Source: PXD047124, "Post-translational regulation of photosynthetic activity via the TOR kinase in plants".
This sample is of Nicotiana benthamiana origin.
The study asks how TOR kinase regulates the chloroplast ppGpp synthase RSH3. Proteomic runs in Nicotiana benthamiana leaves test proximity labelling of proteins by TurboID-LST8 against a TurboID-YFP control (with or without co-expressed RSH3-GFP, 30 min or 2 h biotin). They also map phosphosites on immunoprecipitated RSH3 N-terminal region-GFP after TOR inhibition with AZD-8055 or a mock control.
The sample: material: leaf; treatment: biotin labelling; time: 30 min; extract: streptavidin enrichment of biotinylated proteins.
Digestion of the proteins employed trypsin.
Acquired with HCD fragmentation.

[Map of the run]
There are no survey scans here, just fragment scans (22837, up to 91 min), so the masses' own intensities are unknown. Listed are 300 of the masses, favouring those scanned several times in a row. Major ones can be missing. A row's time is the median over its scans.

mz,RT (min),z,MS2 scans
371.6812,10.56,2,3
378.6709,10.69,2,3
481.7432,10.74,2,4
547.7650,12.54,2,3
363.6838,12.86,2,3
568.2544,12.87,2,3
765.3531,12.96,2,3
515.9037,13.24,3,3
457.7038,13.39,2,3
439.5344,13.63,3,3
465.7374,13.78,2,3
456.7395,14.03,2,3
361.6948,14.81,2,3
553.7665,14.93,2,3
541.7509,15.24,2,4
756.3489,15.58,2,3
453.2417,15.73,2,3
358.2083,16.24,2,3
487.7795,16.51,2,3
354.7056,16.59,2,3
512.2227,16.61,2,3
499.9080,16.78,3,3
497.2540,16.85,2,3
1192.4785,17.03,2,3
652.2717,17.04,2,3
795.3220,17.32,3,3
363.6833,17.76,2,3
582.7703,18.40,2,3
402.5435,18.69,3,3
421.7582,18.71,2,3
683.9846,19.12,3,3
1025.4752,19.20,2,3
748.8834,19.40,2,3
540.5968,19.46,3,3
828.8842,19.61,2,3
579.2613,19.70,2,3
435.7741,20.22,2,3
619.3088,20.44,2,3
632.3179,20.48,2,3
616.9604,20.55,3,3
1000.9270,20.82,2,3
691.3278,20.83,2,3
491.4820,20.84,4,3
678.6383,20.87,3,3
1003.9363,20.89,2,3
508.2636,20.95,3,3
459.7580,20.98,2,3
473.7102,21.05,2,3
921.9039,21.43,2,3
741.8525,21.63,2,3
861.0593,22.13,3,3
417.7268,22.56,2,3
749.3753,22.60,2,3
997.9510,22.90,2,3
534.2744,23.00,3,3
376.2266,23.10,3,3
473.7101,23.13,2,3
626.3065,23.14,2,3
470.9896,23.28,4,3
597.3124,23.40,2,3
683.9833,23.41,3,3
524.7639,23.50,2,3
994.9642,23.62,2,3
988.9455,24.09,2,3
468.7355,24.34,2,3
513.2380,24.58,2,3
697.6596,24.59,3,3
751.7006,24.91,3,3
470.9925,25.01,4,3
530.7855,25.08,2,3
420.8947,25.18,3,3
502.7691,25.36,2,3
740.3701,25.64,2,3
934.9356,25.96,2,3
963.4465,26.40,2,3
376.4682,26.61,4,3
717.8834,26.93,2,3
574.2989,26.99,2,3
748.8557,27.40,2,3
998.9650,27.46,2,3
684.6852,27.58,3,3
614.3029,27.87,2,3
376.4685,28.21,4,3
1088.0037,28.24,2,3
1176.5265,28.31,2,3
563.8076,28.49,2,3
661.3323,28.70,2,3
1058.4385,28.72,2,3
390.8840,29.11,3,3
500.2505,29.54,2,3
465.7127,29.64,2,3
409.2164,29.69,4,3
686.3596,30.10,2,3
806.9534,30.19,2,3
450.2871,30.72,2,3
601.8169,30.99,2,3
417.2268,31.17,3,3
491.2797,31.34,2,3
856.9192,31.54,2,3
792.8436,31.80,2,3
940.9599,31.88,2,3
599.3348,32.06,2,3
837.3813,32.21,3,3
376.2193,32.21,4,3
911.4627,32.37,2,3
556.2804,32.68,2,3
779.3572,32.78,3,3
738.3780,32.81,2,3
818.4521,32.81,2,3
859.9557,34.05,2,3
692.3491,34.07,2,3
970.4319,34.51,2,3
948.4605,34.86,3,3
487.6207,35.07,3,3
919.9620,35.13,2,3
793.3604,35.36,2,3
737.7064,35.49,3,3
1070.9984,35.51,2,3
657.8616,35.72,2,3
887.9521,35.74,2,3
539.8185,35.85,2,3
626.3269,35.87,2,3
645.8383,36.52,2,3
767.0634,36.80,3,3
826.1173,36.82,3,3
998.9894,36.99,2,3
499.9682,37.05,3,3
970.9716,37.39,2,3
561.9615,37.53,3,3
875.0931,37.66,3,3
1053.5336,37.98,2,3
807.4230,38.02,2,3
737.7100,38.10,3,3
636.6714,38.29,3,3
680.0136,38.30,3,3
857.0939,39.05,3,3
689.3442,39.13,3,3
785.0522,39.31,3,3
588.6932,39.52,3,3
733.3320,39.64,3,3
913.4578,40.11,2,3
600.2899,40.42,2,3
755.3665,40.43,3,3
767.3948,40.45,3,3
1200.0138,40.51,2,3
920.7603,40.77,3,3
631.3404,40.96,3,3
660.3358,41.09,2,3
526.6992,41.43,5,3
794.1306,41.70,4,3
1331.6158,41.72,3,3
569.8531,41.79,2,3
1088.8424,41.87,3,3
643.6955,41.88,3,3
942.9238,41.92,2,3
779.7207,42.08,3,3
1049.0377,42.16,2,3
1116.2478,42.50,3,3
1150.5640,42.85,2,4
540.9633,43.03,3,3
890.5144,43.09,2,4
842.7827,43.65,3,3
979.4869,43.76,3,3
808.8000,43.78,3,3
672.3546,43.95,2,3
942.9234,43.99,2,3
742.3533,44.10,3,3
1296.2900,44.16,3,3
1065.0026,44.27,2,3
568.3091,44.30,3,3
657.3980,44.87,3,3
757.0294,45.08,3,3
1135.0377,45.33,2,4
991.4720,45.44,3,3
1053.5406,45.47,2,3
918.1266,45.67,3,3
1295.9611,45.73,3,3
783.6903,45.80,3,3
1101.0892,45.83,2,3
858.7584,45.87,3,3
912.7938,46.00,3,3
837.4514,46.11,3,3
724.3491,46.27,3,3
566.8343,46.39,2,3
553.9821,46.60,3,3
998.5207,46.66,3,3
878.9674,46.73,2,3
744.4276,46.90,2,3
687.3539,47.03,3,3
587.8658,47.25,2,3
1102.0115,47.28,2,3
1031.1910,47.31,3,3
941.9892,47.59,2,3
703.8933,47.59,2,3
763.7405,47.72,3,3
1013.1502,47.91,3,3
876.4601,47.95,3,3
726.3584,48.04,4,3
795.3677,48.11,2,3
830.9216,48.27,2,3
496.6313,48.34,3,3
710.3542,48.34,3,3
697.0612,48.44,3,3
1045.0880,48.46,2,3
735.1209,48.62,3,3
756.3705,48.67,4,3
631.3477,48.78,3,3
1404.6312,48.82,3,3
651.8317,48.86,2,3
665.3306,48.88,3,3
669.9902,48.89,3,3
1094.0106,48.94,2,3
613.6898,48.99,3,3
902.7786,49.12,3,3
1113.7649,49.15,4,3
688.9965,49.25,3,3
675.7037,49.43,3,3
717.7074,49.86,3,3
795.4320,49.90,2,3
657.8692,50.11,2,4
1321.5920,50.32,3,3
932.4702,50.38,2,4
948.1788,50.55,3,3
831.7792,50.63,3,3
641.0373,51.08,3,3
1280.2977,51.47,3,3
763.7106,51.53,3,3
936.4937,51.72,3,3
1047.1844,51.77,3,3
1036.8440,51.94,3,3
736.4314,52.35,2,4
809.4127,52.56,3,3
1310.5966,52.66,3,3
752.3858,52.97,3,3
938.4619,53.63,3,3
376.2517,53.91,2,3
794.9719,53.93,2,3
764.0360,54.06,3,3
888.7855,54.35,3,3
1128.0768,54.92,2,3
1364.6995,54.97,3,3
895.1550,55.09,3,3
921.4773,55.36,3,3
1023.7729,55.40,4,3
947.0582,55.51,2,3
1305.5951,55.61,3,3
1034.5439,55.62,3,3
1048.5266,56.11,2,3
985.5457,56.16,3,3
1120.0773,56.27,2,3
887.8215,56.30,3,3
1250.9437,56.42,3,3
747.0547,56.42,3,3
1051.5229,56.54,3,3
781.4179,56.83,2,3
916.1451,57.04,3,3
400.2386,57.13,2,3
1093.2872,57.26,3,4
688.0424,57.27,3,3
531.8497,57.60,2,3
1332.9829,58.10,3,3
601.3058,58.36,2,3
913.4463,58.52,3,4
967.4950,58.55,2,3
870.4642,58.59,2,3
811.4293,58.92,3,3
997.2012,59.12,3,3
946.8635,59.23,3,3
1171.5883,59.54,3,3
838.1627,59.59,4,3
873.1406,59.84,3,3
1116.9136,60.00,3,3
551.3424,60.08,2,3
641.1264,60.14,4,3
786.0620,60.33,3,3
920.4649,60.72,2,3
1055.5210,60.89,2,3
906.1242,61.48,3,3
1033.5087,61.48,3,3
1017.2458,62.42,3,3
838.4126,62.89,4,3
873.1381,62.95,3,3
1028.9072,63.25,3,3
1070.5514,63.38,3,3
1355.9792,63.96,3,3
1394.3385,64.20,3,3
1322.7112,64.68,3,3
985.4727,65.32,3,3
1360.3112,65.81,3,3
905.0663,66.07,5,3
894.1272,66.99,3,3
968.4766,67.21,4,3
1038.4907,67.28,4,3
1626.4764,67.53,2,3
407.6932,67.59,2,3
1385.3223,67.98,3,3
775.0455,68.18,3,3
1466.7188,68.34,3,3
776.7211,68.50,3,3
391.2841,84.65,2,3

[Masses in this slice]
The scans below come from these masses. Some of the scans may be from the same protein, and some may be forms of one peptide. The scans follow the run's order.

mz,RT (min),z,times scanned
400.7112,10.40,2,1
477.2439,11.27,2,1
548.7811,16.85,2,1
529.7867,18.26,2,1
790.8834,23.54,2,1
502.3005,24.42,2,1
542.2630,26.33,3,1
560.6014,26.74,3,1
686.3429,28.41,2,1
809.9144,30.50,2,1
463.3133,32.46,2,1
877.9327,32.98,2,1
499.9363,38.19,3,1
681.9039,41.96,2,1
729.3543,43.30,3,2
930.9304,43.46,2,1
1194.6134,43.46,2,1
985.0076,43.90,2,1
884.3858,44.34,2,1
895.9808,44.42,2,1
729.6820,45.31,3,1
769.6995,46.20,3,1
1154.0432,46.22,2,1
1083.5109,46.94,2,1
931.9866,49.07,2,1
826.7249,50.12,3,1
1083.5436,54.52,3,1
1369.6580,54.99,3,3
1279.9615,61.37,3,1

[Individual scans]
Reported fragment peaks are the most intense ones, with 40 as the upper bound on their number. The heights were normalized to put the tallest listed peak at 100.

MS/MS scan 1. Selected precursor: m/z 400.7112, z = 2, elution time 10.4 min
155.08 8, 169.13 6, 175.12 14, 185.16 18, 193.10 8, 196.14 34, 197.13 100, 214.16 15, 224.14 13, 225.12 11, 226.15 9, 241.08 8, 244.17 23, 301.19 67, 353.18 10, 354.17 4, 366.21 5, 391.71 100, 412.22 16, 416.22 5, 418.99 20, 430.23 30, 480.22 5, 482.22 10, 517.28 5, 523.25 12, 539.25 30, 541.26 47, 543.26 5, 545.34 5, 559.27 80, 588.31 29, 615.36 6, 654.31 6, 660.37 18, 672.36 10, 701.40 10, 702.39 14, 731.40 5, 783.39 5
Sequence: QIEEGPK
Match confidence: 0.99
Other contenders: none
Protein: Aminomethyltransferase (LOC104231511, A0A1U7X8P5, Nicotiana sylvestris)
Ion assignments: 155.08 = int. GP, 214.16 = a2, 224.14 = b2-H2O, 225.12 = b2-NH3, 226.15 = y2-H2O, 244.17 = y2, 301.19 = y3, 353.18 = b3-H2O, 354.17 = b3-NH3, 391.71 = p-H2O^2, 412.22 = y4-H2O, 430.23 = y4, 482.22 = b4-H2O, 539.25 = b5-H2O, 541.26 = y5-H2O, 559.27 = y5, 654.31 = b6, 672.36 = y6

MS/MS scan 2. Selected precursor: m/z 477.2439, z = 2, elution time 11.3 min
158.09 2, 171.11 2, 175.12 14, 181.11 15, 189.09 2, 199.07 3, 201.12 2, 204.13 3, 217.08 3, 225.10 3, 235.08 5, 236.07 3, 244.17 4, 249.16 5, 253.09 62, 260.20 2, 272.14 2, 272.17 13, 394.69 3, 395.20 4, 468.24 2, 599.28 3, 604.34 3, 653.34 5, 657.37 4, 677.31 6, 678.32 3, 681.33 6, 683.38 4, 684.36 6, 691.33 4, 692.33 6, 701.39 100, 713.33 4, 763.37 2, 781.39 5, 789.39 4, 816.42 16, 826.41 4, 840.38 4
Sequence: HDPTTLNR
Match confidence: 0.99
Other contenders: none
Protein: Peptide methionine sulfoxide reductase (LOC104235451, A0A1U7XKP6, Nicotiana sylvestris)
Ion assignments: 158.09 = y1-NH3, 175.12 = y1, 225.10 = a2, 235.08 = b2-H2O, 253.09 = b2, 272.14 = y2-NH3, 468.24 = p-H2O^2, 604.34 = y5, 683.38 = y6-H2O, 684.36 = y6-NH3, 701.39 = y6, 816.42 = y7

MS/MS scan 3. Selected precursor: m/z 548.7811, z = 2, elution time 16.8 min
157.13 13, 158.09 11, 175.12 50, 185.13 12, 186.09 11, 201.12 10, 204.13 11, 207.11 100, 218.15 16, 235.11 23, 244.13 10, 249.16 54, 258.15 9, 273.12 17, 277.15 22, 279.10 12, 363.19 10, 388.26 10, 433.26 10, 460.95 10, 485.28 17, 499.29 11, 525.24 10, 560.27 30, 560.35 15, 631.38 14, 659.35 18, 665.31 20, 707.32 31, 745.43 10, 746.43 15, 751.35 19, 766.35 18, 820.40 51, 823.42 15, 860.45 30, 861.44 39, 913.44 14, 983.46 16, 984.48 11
Sequence: LYLSEQTDK
Match confidence: 0.98
Other contenders: none
Protein: WD-40 repeat-containing protein MSI4-like (LOC104249793, A0A1U7YKH2, Nicotiana sylvestris)
Ion assignments: 244.13 = y2-H2O, 249.16 = a2, 277.15 = b2, 363.19 = y3, 707.32 = y6, 820.40 = y7

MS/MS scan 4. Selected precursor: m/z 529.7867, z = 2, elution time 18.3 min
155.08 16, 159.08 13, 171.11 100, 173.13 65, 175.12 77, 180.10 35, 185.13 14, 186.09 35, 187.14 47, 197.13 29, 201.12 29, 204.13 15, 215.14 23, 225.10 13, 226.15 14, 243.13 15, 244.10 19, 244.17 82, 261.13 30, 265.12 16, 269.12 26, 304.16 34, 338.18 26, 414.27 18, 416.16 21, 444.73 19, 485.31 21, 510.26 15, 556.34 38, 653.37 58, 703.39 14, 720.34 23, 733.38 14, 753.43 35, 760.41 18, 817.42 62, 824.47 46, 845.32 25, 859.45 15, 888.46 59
Sequence: GIAGGMSAGLPK
Match confidence: 0.99
Other contenders: none
Protein: 50S ribosomal protein L15, chloroplastic (LOC104248610, A0A1U7YWT3, Nicotiana sylvestris)
Ion assignments: 171.11 = b2, 186.09 = int. AGG, 226.15 = y2-H2O, 244.17 = y2, 338.18 = b5-H2O, 414.27 = y4, 444.73 = y10^2, 485.31 = y5, 703.39 = y7, 760.41 = y8, 817.42 = y9, 888.46 = y10

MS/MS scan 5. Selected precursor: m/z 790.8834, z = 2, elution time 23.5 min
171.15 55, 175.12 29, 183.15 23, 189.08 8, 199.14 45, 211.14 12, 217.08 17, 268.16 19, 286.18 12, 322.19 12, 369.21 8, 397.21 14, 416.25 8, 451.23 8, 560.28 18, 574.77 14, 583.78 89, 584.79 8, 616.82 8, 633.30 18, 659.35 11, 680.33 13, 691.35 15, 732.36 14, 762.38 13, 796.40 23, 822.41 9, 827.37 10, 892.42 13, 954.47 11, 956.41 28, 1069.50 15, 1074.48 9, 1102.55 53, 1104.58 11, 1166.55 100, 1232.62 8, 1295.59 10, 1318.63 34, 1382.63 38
Sequence: VVSEPIEM[Oxidation]TQEFR
Match confidence: 0.99
Other contenders: none
Protein: NADH dehydrogenase [ubiquinone] iron-sulfur protein 3 (nad9, A0A142I0Z7, Nicotiana sylvestris)
Ion assignments: 171.15 = a2, 175.12 = y1, 183.15 = int. PI-CO, 189.08 = int. SE-CO, 199.14 = b2, 211.14 = int. PI, 217.08 = int. SE, 268.16 = b3-H2O, 286.18 = b3, 322.19 = y2, 397.21 = b4-H2O, 451.23 = y3, 574.77 = y9-H2O^2, 583.78 = y9^2, 680.33 = y5, 827.37 = y6, 892.42 = y7-CH4SO, 956.41 = y7, 1069.50 = y8, 1102.55 = y9-CH4SO, 1166.55 = y9, 1295.59 = y10, 1318.63 = y11-CH4SO, 1382.63 = y11

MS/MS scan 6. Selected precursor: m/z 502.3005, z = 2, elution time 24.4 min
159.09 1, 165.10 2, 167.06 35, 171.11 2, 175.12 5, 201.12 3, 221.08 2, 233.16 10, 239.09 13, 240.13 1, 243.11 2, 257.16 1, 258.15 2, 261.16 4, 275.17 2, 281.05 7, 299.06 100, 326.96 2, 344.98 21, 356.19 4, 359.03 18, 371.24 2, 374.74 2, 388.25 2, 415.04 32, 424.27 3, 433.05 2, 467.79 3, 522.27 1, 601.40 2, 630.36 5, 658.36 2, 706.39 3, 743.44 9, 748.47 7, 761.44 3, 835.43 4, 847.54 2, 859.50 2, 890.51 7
Sequence: IFLENVIR
Match confidence: 0.75
Other contenders: none
Protein: Histone H4 (LOC104249611, A0A1U7Z0C3, Nicotiana sylvestris), if the peptide is right
Ion assignments: 175.12 = y1, 233.16 = a2, 261.16 = b2, 630.36 = y5, 743.44 = y6, 890.51 = y7

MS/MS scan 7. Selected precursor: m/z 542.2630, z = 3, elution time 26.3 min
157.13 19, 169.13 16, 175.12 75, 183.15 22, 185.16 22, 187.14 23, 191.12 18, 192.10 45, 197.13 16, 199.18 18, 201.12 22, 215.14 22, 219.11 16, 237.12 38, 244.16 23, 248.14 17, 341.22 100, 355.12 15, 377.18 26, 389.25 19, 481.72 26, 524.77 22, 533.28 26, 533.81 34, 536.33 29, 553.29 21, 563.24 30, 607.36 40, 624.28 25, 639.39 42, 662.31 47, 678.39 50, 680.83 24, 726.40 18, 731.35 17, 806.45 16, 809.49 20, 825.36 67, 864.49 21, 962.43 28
Sequence: YTIGDIHYVADSDR
Match confidence: 0.90
Other contenders: none
Protein: Uncharacterized protein LOC107760560 (LOC107760560, A0A1S3X344, Nicotiana tabacum)
Ion assignments: 175.12 = y1, 237.12 = a2, 377.18 = y3, 481.72 = y8^2, 563.24 = y5, 624.28 = y11^2, 662.31 = y6, 680.83 = y12^2, 731.35 = y13^2, 962.43 = y8

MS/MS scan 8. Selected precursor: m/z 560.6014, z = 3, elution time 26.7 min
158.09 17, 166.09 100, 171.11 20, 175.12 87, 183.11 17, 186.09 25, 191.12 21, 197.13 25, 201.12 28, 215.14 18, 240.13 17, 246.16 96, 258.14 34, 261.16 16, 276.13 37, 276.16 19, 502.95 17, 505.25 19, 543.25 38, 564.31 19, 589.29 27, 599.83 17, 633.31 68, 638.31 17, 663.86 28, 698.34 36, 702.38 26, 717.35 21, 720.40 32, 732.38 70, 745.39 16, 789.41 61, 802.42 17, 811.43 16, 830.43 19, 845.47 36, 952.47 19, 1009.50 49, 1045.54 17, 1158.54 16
Sequence: VM[Oxidation]SATESFIHGLDEK
Match confidence: 0.90
Other contenders: none
Protein: a variant or close relative of ATP citrate synthase (LOC104224302, A0A1U7W6I8, Nicotiana sylvestris)
Ion assignments: 183.11 = b2-CH4SO, 258.14 = y2-H2O, 276.16 = y2, 638.31 = y11^2, 698.34 = y6, 717.35 = y13^2, 811.43 = y7, 1045.54 = y9, 1158.54 = b11-H2O

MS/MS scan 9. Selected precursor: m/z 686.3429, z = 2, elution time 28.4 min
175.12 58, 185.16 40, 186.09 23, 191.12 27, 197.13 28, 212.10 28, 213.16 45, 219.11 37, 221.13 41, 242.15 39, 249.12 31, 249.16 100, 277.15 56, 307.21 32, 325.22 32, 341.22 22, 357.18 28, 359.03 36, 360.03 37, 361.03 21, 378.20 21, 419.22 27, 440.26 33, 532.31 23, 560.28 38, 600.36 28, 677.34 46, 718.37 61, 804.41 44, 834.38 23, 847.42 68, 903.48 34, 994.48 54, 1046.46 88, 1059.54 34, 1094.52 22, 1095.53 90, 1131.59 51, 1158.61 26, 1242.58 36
Sequence: LYTFEGELGAGSK
Match confidence: 0.99
Other contenders: none
Protein: Uncharacterized protein LOC107760560 (LOC107760560, A0A1S3X344, Nicotiana tabacum)
Ion assignments: 186.09 = int. GAG, 242.15 = int. LGA, 249.16 = a2, 277.15 = b2, 357.18 = int. GELG, 378.20 = b3, 419.22 = y5, 532.31 = y6, 677.34 = p-H2O^2, 718.37 = y8, 847.42 = y9, 994.48 = y10, 1095.53 = y11

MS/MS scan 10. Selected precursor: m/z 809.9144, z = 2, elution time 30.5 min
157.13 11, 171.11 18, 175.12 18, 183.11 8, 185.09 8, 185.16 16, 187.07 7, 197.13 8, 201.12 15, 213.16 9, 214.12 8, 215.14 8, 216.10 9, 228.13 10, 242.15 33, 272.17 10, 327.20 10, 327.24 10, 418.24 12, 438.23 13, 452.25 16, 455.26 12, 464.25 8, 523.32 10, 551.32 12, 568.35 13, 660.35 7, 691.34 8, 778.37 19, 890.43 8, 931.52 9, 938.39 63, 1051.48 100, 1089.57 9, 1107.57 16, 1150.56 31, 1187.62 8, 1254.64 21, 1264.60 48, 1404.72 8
Sequence: IGAINVLC[Carbamidomethyl]SSADAATR
Match confidence: 0.99
Other contenders: none
Protein: Aspartate aminotransferase (LOC104237430, A0A1U7XJU6, Nicotiana sylvestris)
Ion assignments: 171.11 = b2, 175.12 = y1, 185.16 = int. VL-CO, 187.07 = int. AD, 213.16 = int. VL, 214.12 = int. NV, 228.13 = int. IN, 242.15 = b3, 327.20 = int. INV, 418.24 = y4, 452.25 = b5-NH3, 551.32 = b6-NH3, 568.35 = b6, 691.34 = y7, 778.37 = y8, 938.39 = y9, 1051.48 = y10, 1150.56 = y11, 1264.60 = y12

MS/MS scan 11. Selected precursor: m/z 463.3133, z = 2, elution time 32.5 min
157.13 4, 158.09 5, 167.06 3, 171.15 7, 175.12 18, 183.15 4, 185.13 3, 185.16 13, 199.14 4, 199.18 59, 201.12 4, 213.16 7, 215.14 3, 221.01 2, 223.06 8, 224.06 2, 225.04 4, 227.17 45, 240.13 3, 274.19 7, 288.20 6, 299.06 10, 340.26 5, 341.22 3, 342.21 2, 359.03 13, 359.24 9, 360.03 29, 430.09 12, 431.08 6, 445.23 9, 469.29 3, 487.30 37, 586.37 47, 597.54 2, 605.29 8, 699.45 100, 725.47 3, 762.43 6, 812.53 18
Sequence: LLLVQALR
Match confidence: 0.99
Other contenders: none
Protein: Calcium-transporting ATPase (LOC104210132, A0A1U7UM27, Nicotiana sylvestris)
Ion assignments: 157.13 = int. AL-CO, 158.09 = y1-NH3, 175.12 = y1, 185.13 = int. AL, 185.16 = int. LV-CO, 199.18 = a2, 213.16 = int. LV, 227.17 = b2, 288.20 = y2, 340.26 = b3, 341.22 = int. LVQ, 342.21 = y3-NH3, 359.24 = y3, 469.29 = y4-H2O, 487.30 = y4, 586.37 = y5, 699.45 = y6, 812.53 = y7

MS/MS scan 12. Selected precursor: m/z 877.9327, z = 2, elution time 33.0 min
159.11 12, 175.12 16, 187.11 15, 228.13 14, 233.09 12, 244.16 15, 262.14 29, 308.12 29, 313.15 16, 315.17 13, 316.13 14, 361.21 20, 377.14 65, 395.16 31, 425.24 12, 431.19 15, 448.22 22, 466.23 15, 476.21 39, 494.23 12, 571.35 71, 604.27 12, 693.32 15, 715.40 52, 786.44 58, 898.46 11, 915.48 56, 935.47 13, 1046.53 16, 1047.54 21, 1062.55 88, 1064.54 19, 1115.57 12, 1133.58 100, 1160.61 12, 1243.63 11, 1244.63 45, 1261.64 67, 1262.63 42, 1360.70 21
Sequence: SGYSVQAFEAGSPLVDK
Match confidence: 0.99
Other contenders: none
Protein: Uncharacterized protein LOC107760560 (LOC107760560, A0A1S3X344, Nicotiana tabacum)
Ion assignments: 159.11 = int. SV-CO, 187.11 = int. SV, 228.13 = int. VQ, 262.14 = y2, 308.12 = b3, 313.15 = int. AGSP, 315.17 = int. SVQ, 361.21 = y3, 377.14 = b4-H2O, 395.16 = b4, 425.24 = int. PLVD, 466.23 = a5, 476.21 = b5-H2O, 494.23 = b5, 571.35 = y5, 604.27 = b6-H2O, 693.32 = b7, 715.40 = y7, 786.44 = y8, 915.48 = y9, 1062.55 = y10, 1115.57 = y11-H2O, 1133.58 = y11, 1243.63 = y12-H2O, 1244.63 = y12-NH3, 1261.64 = y12, 1360.70 = y13

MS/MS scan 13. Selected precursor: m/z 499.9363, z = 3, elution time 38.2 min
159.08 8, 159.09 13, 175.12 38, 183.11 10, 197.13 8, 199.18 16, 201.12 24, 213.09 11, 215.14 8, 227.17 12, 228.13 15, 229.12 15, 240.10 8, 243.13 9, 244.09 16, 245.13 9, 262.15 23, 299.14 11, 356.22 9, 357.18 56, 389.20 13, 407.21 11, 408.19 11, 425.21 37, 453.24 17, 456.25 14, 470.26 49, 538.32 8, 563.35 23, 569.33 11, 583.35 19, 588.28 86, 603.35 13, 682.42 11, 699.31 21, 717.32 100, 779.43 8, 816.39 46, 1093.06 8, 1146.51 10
Sequence: INELLVVEYYSR
Match confidence: 0.99
Other contenders: none
Protein: Small ribosomal subunit protein uS4c (rps4, Q3C1H5, Nicotiana sylvestris)
Ion assignments: 175.12 = y1, 199.18 = int. LL-CO, 201.12 = int. VE-CO, 215.14 = int. EL-CO, 227.17 = int. LL, 228.13 = b2, 229.12 = int. VE, 243.13 = int. EL, 244.09 = int. NE, 245.13 = y2-NH3, 262.15 = y2, 356.22 = int. ELL, 357.18 = b3, 407.21 = y3-H2O, 408.19 = y3-NH3, 425.21 = y3, 453.24 = b4-NH3, 470.26 = b4, 583.35 = b5, 588.28 = y4, 699.31 = y5-H2O, 717.32 = y5, 816.39 = y6

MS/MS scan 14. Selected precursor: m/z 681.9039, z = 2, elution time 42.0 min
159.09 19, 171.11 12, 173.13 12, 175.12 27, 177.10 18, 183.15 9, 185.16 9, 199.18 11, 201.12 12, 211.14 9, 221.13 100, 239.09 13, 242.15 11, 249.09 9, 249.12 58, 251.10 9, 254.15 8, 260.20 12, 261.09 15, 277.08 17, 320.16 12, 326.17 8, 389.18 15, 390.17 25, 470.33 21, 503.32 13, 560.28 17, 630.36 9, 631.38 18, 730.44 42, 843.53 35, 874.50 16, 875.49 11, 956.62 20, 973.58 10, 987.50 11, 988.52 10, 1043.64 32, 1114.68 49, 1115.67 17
Sequence: TFASLLVQSGVLK
Match confidence: 0.99
Other contenders: none
Protein: Fasciclin-like arabinogalactan protein 8 (LOC104233396, A0A1U7X2N1, Nicotiana sylvestris)
Ion assignments: 173.13 = int. SL-CO, 201.12 = int. SL, 221.13 = a2, 249.12 = b2, 260.20 = y2, 320.16 = b3, 389.18 = b4-H2O, 503.32 = y5, 631.38 = y6, 730.44 = y7, 843.53 = y8, 956.62 = y9, 1043.64 = y10, 1114.68 = y11

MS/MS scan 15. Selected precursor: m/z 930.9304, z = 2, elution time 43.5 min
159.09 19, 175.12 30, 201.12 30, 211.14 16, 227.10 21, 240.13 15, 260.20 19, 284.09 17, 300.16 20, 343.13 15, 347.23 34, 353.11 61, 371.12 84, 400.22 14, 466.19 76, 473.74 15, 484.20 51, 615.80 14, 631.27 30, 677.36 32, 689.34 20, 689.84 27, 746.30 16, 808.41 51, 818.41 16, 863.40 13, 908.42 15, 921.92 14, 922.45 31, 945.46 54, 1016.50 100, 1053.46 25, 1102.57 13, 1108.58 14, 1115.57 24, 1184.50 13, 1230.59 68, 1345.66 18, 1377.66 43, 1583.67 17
Sequence: EN[Ammonia-loss]GSLFDVAHMC[Carbamidomethyl]GLSLK
Match confidence: 0.70
Other contenders: none
Protein: Aminomethyltransferase (LOC104231511, A0A1U7X8P5, Nicotiana sylvestris), if the peptide is right
Ion assignments: 201.12 = int. SL, 260.20 = y2, 284.09 = b3, 343.13 = a4, 347.23 = y3, 353.11 = b4-H2O, 371.12 = b4, 466.19 = b5-H2O, 484.20 = b5, 615.80 = y11^2, 631.27 = b6, 677.36 = y6, 689.34 = y12^2, 689.84 = y12^2 iso1, 746.30 = b7, 808.41 = y7, 921.92 = p-H2O^2, 945.46 = y8, 1016.50 = y9, 1053.46 = b10, 1115.57 = y10, 1184.50 = b11, 1230.59 = y11, 1377.66 = y12, 1583.67 = b15-H2O

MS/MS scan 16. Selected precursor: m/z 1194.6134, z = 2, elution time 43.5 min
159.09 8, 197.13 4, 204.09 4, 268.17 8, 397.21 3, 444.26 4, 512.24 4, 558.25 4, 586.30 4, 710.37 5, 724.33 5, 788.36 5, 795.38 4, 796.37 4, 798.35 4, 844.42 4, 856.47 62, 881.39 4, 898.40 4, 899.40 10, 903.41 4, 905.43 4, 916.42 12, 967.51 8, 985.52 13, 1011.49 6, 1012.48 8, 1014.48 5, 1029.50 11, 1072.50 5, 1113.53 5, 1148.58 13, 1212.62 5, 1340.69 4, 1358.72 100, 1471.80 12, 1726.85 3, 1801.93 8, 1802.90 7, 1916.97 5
Sequence: ITAWNSDQLPIYEPGLEDVVK with an M+1 precursor
Match confidence: 0.90
Other contenders: none
Protein: a variant or close relative of UDP-glucose 6-dehydrogenase (LOC104210395, A0A1U7V771, Nicotiana sylvestris)
Ion assignments: 159.09 = W immonium, 197.13 = b2-H2O, 268.17 = b3-H2O, 397.21 = int. EPGL, 512.24 = int. PGLED, 586.30 = b5, 788.36 = b7, 856.47 = y8, 898.40 = b8-H2O, 899.40 = b8-H2O iso1, 916.42 = b8, 967.51 = y9-H2O, 985.52 = y9, 1011.49 = b9-H2O, 1012.48 = b9-NH3, 1029.50 = b9, 1148.58 = y10, 1340.69 = y12-H2O, 1358.72 = y12, 1471.80 = y13, 1801.93 = y16

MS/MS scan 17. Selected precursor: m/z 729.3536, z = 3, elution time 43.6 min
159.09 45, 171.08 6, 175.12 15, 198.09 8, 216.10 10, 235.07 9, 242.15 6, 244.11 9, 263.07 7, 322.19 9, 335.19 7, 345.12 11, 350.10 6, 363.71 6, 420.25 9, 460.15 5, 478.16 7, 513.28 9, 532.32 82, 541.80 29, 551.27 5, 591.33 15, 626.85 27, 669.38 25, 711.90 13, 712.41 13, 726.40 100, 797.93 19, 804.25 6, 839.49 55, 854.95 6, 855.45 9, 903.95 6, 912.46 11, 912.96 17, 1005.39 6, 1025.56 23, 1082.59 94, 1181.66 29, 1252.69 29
Sequence: AGSM[Oxidation]DNGDGIAVGWLGHPIFR
Match confidence: 0.99
Other contenders: none
Protein: Photosystem II CP47 reaction center protein (psbB, Q3C1K3, Nicotiana sylvestris)
Ion assignments: 159.09 = W immonium, 175.12 = y1, 198.09 = b3-H2O, 216.10 = b3, 235.07 = int. SM[Oxidation], 242.15 = int. GIA, 244.11 = int. GW, 263.07 = int. M[Oxidation]D, 322.19 = y2, 335.19 = y5^2, 345.12 = b4-H2O, 350.10 = int. SM[Oxidation]D, 363.71 = y6^2, 420.25 = y7^2, 460.15 = b5-H2O, 478.16 = b5, 513.28 = y8^2, 532.32 = y4, 541.80 = y9^2, 591.33 = y10^2, 626.85 = y11^2, 669.38 = y5, 711.90 = y13^2, 712.41 = y13^2 iso1, 726.40 = y6, 797.93 = y15^2, 804.25 = b9-NH3, 839.49 = y7, 854.95 = y16^2, 855.45 = y16^2 iso1, 903.95 = y17-NH3^2, 912.46 = y17^2, 912.96 = y17^2 iso1, 1005.39 = b11, 1025.56 = y8, 1082.59 = y9, 1181.66 = y10, 1252.69 = y11

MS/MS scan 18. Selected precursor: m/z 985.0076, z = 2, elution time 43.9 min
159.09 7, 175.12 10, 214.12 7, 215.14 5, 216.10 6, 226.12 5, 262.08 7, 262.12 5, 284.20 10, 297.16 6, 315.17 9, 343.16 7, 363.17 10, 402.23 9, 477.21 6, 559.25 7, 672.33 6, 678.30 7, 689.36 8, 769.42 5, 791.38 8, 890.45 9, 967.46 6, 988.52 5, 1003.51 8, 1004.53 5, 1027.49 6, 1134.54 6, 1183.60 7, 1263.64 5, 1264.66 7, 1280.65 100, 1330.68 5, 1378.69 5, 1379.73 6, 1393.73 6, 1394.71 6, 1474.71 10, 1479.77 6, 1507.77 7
Sequence: VNTFNIPGVEENTFFLK
Match confidence: 0.99
Other contenders: none
Protein: External alternative NAD(P)H-ubiquinone oxidoreductase B1, mitochondrial (LOC104227012, A0A1U7WBS8, Nicotiana sylvestris)
Ion assignments: 214.12 = b2, 216.10 = int. NT, 262.12 = int. FN, 297.16 = b3-H2O, 315.17 = b3, 363.17 = int. NTF, 477.21 = int. NTFN, 559.25 = b5-NH3, 672.33 = b6-NH3, 689.36 = b6, 769.42 = y6, 1027.49 = y8, 1183.60 = y10, 1263.64 = y11-NH3, 1280.65 = y11, 1393.73 = y12, 1507.77 = y13

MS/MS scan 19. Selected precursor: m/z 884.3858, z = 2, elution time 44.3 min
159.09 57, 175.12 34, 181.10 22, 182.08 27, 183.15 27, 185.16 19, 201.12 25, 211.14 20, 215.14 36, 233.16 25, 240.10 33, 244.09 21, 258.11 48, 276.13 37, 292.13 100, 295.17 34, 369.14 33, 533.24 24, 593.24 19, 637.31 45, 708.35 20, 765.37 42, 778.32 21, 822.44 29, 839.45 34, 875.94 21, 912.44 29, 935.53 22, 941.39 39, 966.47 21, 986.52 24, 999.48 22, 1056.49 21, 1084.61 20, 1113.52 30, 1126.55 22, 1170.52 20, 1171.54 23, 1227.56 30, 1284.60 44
Sequence: YQWDQGYFQQEIY
Match confidence: 0.99
Other contenders: none
Protein: Photosystem II CP47 reaction center protein (psbB, Q3C1K3, Nicotiana sylvestris)
Ion assignments: 159.09 = W immonium, 182.08 = y1, 292.13 = b2, 295.17 = y2, 593.24 = b4, 778.32 = b6, 941.39 = b7

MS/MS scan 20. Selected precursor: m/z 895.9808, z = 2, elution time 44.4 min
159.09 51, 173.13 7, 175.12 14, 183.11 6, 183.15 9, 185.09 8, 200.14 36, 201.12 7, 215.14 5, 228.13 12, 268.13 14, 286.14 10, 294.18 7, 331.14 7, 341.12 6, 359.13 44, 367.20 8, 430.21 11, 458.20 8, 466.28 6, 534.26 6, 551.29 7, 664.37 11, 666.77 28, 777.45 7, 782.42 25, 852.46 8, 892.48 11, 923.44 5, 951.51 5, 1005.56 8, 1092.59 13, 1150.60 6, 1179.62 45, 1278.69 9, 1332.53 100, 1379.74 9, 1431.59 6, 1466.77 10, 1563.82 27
Sequence: NLPSTVSSLDILQEFK
Match confidence: 0.99
Other contenders: none
Protein: Nuclear transport factor 2 (LOC107783662, A0AC58TT18, Nicotiana tabacum)
Ion assignments: 200.14 = a2, 228.13 = b2, 268.13 = int. PST-H2O, 286.14 = int. PST, 294.18 = y2, 534.26 = y4-NH3, 551.29 = y4, 664.37 = y5, 777.45 = y6, 782.42 = y14^2, 892.48 = y7, 1005.56 = y8, 1092.59 = y9, 1179.62 = y10, 1278.69 = y11, 1379.74 = y12, 1466.77 = y13, 1563.82 = y14

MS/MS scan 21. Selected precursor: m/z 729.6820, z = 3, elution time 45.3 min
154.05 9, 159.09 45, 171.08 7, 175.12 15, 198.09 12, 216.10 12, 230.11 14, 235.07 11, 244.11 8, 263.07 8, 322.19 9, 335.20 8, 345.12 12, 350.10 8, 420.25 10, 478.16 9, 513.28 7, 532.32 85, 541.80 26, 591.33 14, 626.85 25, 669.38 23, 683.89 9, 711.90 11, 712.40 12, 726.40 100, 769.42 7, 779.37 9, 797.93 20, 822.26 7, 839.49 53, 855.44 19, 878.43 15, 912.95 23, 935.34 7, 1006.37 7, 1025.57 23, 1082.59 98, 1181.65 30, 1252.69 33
Relative to scan 17, this peptide measures about 0.99 Da heavier. Recurring here: that scan's y9, y9^2, y10, y10^2, y11, y11^2, y13^2 and y15^2. Shifted by that mass, divided by the ion's charge: scan 17's b11 to 1006.37, y16^2 to 855.44, y17^2 to 912.95.
Sequence: AGSM[Oxidation]DN[Deamidated]GDGIAVGWLGHPIFR
Match confidence: 0.99
Other contenders: none
Protein: Photosystem II CP47 reaction center protein (psbB, Q3C1K3, Nicotiana sylvestris)
Ion assignments: 159.09 = W immonium, 175.12 = y1, 198.09 = b3-H2O, 216.10 = b3, 235.07 = int. SM[Oxidation], 244.11 = int. GW, 263.07 = int. M[Oxidation]D, 322.19 = y2, 335.20 = y5^2, 345.12 = b4-H2O, 350.10 = int. SM[Oxidation]D, 420.25 = y7^2, 478.16 = b5, 513.28 = y8^2, 532.32 = y4, 541.80 = y9^2, 591.33 = y10^2, 626.85 = y11^2, 669.38 = y5, 711.90 = y13^2, 712.40 = y13^2 iso1, 726.40 = y6, 769.42 = y14^2, 797.93 = y15^2, 822.26 = b9, 839.49 = y7, 855.44 = y16^2, 912.95 = y17^2, 935.34 = b10, 1006.37 = b11, 1025.57 = y8, 1082.59 = y9, 1181.65 = y10, 1252.69 = y11

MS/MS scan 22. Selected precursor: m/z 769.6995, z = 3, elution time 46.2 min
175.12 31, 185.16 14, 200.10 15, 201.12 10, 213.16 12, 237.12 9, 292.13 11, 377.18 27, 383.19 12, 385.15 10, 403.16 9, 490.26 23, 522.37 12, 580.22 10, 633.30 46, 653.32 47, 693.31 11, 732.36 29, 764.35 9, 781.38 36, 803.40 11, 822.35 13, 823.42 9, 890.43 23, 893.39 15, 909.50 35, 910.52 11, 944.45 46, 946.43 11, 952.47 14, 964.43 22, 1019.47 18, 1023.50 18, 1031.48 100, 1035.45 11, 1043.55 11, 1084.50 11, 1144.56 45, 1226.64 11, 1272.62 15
Sequence: YTDEALEAAAQLSYQYISDR
Match confidence: 0.99
Other contenders: none
Protein: ATP-dependent Clp protease ATP-binding subunit clpA homolog CD4B, chloroplastic-like (LOC104220376, A0A1U7W5K1, Nicotiana sylvestris)
Ion assignments: 175.12 = y1, 200.10 = int. AQ, 201.12 = int. LS, 237.12 = a2, 292.13 = int. YQ, 377.18 = y3, 490.26 = y4, 580.22 = b5, 653.32 = y5, 693.31 = b6, 781.38 = y6, 822.35 = b7, 893.39 = b8, 944.45 = y7, 964.43 = b9, 1031.48 = y8, 1035.45 = b10, 1144.56 = y9, 1272.62 = y10

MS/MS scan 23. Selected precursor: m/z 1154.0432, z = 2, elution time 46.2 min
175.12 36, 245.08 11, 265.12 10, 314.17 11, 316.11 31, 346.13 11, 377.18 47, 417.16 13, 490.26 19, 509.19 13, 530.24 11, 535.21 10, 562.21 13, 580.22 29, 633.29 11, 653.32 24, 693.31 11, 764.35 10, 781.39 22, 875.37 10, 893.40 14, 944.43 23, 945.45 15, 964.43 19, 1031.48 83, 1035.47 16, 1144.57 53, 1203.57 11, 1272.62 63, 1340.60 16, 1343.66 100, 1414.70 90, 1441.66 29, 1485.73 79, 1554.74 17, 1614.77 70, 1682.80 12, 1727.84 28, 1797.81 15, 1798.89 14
The same neutral mass as scan 22, at another charge and at about the same time. Recurring here: that scan's y3, y4, y5, y6, y7, y8, y9 and y10.
Sequence: YTDEALEAAAQLSYQYISDR
Match confidence: 0.99
Other contenders: none
Protein: ATP-dependent Clp protease ATP-binding subunit clpA homolog CD4B, chloroplastic-like (LOC104220376, A0A1U7W5K1, Nicotiana sylvestris)
Ion assignments: 175.12 = y1, 245.08 = int. DE, 265.12 = b2, 314.17 = int. EAL, 316.11 = int. DEA, 346.13 = int. TDE, 377.18 = y3, 417.16 = int. TDEA, 490.26 = y4, 509.19 = b4, 562.21 = b5-H2O, 580.22 = b5, 653.32 = y5, 693.31 = b6, 764.35 = y6-NH3, 781.39 = y6, 875.37 = b8-H2O, 893.40 = b8, 944.43 = y7, 964.43 = b9, 1031.48 = y8, 1035.47 = b10, 1144.57 = y9, 1272.62 = y10, 1343.66 = y11, 1414.70 = y12, 1485.73 = y13, 1614.77 = y14, 1727.84 = y15, 1798.89 = y16

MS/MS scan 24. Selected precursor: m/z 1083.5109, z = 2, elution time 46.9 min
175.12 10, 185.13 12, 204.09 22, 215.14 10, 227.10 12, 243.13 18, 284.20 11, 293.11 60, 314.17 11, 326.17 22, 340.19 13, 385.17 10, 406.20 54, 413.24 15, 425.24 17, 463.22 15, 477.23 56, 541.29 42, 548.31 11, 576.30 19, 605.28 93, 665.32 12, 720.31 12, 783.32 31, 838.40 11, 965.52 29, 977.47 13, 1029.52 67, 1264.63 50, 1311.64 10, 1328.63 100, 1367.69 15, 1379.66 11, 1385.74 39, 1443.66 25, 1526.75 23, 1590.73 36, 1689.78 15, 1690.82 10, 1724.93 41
Sequence: YELAVFDPSDPVLDPM[Oxidation]WR
Match confidence: 0.70
Other contenders: YELAVFDPSDPVLDPMW[Oxidation]R (confidence 0.25)
Protein: Photosystem II CP47 reaction center protein (psbB, Q3C1K3, Nicotiana sylvestris)
Ion assignments (best match): 175.12 = y1, 185.13 = int. LA, 215.14 = int. EL-CO, 243.13 = int. EL, 284.20 = int. LAV, 293.11 = b2, 314.17 = int. ELA, 326.17 = int. LDP, 406.20 = b3, 413.24 = int. ELAV, 425.24 = int. DPVL, 477.23 = b4, 541.29 = y4-CH4SO, 576.30 = b5, 605.28 = y4, 720.31 = y5, 838.40 = b7, 965.52 = y8-CH4SO, 1029.52 = y8, 1264.63 = y11-CH4SO, 1328.63 = y11, 1379.66 = y12-CH4SO, 1443.66 = y12, 1590.73 = y13, 1689.78 = y14

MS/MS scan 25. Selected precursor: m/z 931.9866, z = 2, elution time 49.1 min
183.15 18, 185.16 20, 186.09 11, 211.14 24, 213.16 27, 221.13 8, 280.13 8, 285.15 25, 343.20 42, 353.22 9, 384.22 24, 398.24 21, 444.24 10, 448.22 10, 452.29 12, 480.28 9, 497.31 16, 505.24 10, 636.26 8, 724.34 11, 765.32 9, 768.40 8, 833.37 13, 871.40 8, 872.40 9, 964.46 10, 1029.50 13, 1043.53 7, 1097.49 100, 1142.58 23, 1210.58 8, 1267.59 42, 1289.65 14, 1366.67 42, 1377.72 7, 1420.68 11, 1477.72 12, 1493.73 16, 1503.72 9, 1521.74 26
Sequence: IVANVVGIPEFFDEWK
Match confidence: 0.99
Other contenders: none
Protein: Aspartate aminotransferase (LOC104237430, A0A1U7XJU6, Nicotiana sylvestris)
Ion assignments: 183.15 = int. IP-CO, 185.16 = a2, 186.09 = int. AN, 211.14 = int. IP, 213.16 = b2, 285.15 = int. VAN, 384.22 = int. VANV, 398.24 = b4, 480.28 = b5-NH3, 497.31 = b5, 636.26 = int. PEFFD, 724.34 = y5, 871.40 = y6, 872.40 = y6 iso1, 1097.49 = y8, 1210.58 = y9, 1267.59 = y10, 1366.67 = y11

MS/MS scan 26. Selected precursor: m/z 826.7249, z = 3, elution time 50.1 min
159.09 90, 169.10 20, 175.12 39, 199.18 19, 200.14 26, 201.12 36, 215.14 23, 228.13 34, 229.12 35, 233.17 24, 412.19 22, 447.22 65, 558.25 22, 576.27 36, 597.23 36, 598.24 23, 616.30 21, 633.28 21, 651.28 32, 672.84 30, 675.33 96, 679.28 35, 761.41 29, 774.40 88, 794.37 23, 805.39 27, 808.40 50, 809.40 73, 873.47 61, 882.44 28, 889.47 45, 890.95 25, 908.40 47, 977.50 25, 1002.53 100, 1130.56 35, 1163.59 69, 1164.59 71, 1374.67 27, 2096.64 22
Sequence: DGYNFVYPFGWQEVVVEGQDK with an M+2 precursor
Match confidence: 0.99
Other contenders: none
Protein: PsbP-like protein 1, chloroplastic (LOC104249728, A0A1U7YZF3, Nicotiana sylvestris)
Ion assignments: 159.09 = W immonium, 201.12 = int. EV-CO, 229.12 = int. EV, 447.22 = y4, 558.25 = y5-H2O, 576.27 = y5, 597.23 = b5, 675.33 = y6, 679.28 = b6-NH3, 774.40 = y7, 809.40 = y14^2, 873.47 = y8, 890.95 = y15^2, 1002.53 = y9, 1130.56 = y10

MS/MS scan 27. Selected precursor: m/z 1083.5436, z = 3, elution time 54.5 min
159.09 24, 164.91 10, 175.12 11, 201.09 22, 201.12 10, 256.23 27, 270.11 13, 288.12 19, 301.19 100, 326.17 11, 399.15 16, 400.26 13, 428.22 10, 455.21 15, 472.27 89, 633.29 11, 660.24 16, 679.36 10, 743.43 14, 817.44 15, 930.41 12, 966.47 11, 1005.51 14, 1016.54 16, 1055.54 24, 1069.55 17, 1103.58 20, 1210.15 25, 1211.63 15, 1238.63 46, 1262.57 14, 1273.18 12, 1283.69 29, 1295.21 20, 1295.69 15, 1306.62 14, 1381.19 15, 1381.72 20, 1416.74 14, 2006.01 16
Sequence: AESEAGDIGPLVTEADIQHIVSSWTGIPVEK
Match confidence: 0.90
Other contenders: none
Protein: a variant or close relative of ATP-dependent Clp protease ATP-binding subunit clpA homolog CD4B, chloroplastic-like (LOC104220376, A0A1U7W5K1, Nicotiana sylvestris)
Ion assignments: 159.09 = W immonium, 201.09 = b2, 201.12 = int. VT, 270.11 = b3-H2O, 288.12 = b3, 326.17 = int. PVE, 399.15 = b4-H2O, 472.27 = y4, 660.24 = b7, 743.43 = y7, 1016.54 = y9, 1055.54 = y19^2, 1103.58 = y10, 1210.15 = y22^2, 1238.63 = y23^2, 1295.21 = y24^2, 1416.74 = y27^2

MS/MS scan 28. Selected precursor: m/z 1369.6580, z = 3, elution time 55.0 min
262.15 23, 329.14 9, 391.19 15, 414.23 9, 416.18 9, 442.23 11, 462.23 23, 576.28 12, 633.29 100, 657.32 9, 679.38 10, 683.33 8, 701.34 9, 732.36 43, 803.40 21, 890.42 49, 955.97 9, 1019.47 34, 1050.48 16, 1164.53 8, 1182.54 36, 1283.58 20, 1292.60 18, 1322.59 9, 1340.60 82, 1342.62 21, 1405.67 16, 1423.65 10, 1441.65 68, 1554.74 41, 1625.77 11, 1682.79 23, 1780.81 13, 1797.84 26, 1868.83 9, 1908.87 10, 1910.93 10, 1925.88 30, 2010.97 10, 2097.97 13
Sequence: unknown

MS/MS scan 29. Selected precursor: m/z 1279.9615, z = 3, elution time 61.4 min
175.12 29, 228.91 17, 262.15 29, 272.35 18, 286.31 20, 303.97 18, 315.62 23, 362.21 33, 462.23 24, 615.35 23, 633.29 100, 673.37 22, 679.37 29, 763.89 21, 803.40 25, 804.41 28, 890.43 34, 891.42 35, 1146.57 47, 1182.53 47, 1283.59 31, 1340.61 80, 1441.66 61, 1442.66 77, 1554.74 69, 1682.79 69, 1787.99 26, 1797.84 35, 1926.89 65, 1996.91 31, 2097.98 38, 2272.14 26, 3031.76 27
Sequence: not identified

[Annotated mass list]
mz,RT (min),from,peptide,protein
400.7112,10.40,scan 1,QIEEGPK,Aminomethyltransferase (A0A1U7X8P5)
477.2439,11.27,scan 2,HDPTTLNR,Peptide methionine sulfoxide reductase (A0A1U7XKP6)
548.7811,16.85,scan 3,LYLSEQTDK,WD-40 repeat-containing protein MSI4-like (A0A1U7YKH2)
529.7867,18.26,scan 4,GIAGGMSAGLPK,"50S ribosomal protein L15, chloroplastic (A0A1U7YWT3)"
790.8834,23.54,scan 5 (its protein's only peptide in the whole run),VVSEPIEM[Oxidation]TQEFR,nad9 (rests on one peptide)
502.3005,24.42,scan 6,IFLENVIR (uncertain),"Histone H4 (A0A1U7Z0C3), if the peptide is right"
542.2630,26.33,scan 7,YTIGDIHYVADSDR,Uncharacterized protein LOC107760560 (A0A1S3X344)
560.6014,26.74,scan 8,VM[Oxidation]SATESFIHGLDEK,a variant or close relative of ATP citrate synthase (A0A1U7W6I8)
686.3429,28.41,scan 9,LYTFEGELGAGSK,Uncharacterized protein LOC107760560 (A0A1S3X344)
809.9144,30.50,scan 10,IGAINVLC[Carbamidomethyl]SSADAATR,Aspartate aminotransferase (A0A1U7XJU6)
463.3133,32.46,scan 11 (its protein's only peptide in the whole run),LLLVQALR,Calcium-transporting ATPase (A0A1U7UM27) (rests on one peptide)
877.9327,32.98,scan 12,SGYSVQAFEAGSPLVDK,Uncharacterized protein LOC107760560 (A0A1S3X344)
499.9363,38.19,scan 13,INELLVVEYYSR,rps4
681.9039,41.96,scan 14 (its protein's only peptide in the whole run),TFASLLVQSGVLK,Fasciclin-like arabinogalactan protein 8 (A0A1U7X2N1) (rests on one peptide)
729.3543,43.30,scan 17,AGSM[Oxidation]DNGDGIAVGWLGHPIFR,psbB
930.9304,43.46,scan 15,EN[Ammonia-loss]GSLFDVAHMC[Carbamidomethyl]GLSLK (uncertain),"Aminomethyltransferase (A0A1U7X8P5), if the peptide is right"
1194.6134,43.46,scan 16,ITAWNSDQLPIYEPGLEDVVK with an M+1 precursor,a variant or close relative of UDP-glucose 6-dehydrogenase (A0A1U7V771)
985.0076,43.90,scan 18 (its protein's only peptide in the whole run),VNTFNIPGVEENTFFLK,"External alternative NAD(P)H-ubiquinone oxidoreductase B1, mitochondrial (A0A1U7WBS8) (rests on one peptide)"
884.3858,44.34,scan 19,YQWDQGYFQQEIY,psbB
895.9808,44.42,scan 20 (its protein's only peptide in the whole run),NLPSTVSSLDILQEFK,Nuclear transport factor 2 (A0AC58TT18) (rests on one peptide)
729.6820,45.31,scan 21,AGSM[Oxidation]DN[Deamidated]GDGIAVGWLGHPIFR,psbB
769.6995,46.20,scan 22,YTDEALEAAAQLSYQYISDR,"ATP-dependent Clp protease ATP-binding subunit clpA homolog CD4B, chloroplastic-like (A0A1U7W5K1)"
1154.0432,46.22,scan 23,YTDEALEAAAQLSYQYISDR,"ATP-dependent Clp protease ATP-binding subunit clpA homolog CD4B, chloroplastic-like (A0A1U7W5K1)"
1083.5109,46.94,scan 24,YELAVFDPSDPVLDPM[Oxidation]WR (site uncertain),psbB
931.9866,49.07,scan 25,IVANVVGIPEFFDEWK,Aspartate aminotransferase (A0A1U7XJU6)
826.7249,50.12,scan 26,DGYNFVYPFGWQEVVVEGQDK with an M+2 precursor,"PsbP-like protein 1, chloroplastic (A0A1U7YZF3)"
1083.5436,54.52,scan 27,AESEAGDIGPLVTEADIQHIVSSWTGIPVEK,"a variant or close relative of ATP-dependent Clp protease ATP-binding subunit clpA homolog CD4B, chloroplastic-like (A0A1U7W5K1)"
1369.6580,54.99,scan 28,unassigned,-
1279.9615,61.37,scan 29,unassigned,-

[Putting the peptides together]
- Scans 7, 9 and 12: 3 peptides of Uncharacterized protein LOC107760560 (LOC107760560, A0A1S3X344, Nicotiana tabacum). These scans cover residues 26-42, 164-176 and 778-791 of its 1379 residues.
- Scans 10 and 25: 2 peptides of Aspartate aminotransferase (LOC104237430, A0A1U7XJU6, Nicotiana sylvestris). These scans cover residues 316-331 and 354-369 of its 462 residues.
- Scans 17, 19, 21 and 24: 3 peptides of Photosystem II CP47 reaction center protein (psbB, Q3C1K3, Nicotiana sylvestris). These scans cover residues 40-57, 273-285 and 327-347 of its 508 residues.
- Scans 22, 23 and 27: 2 peptides of ATP-dependent Clp protease ATP-binding subunit clpA homolog CD4B, chloroplastic-like (LOC104220376, A0A1U7W5K1, Nicotiana sylvestris) or of its close relatives.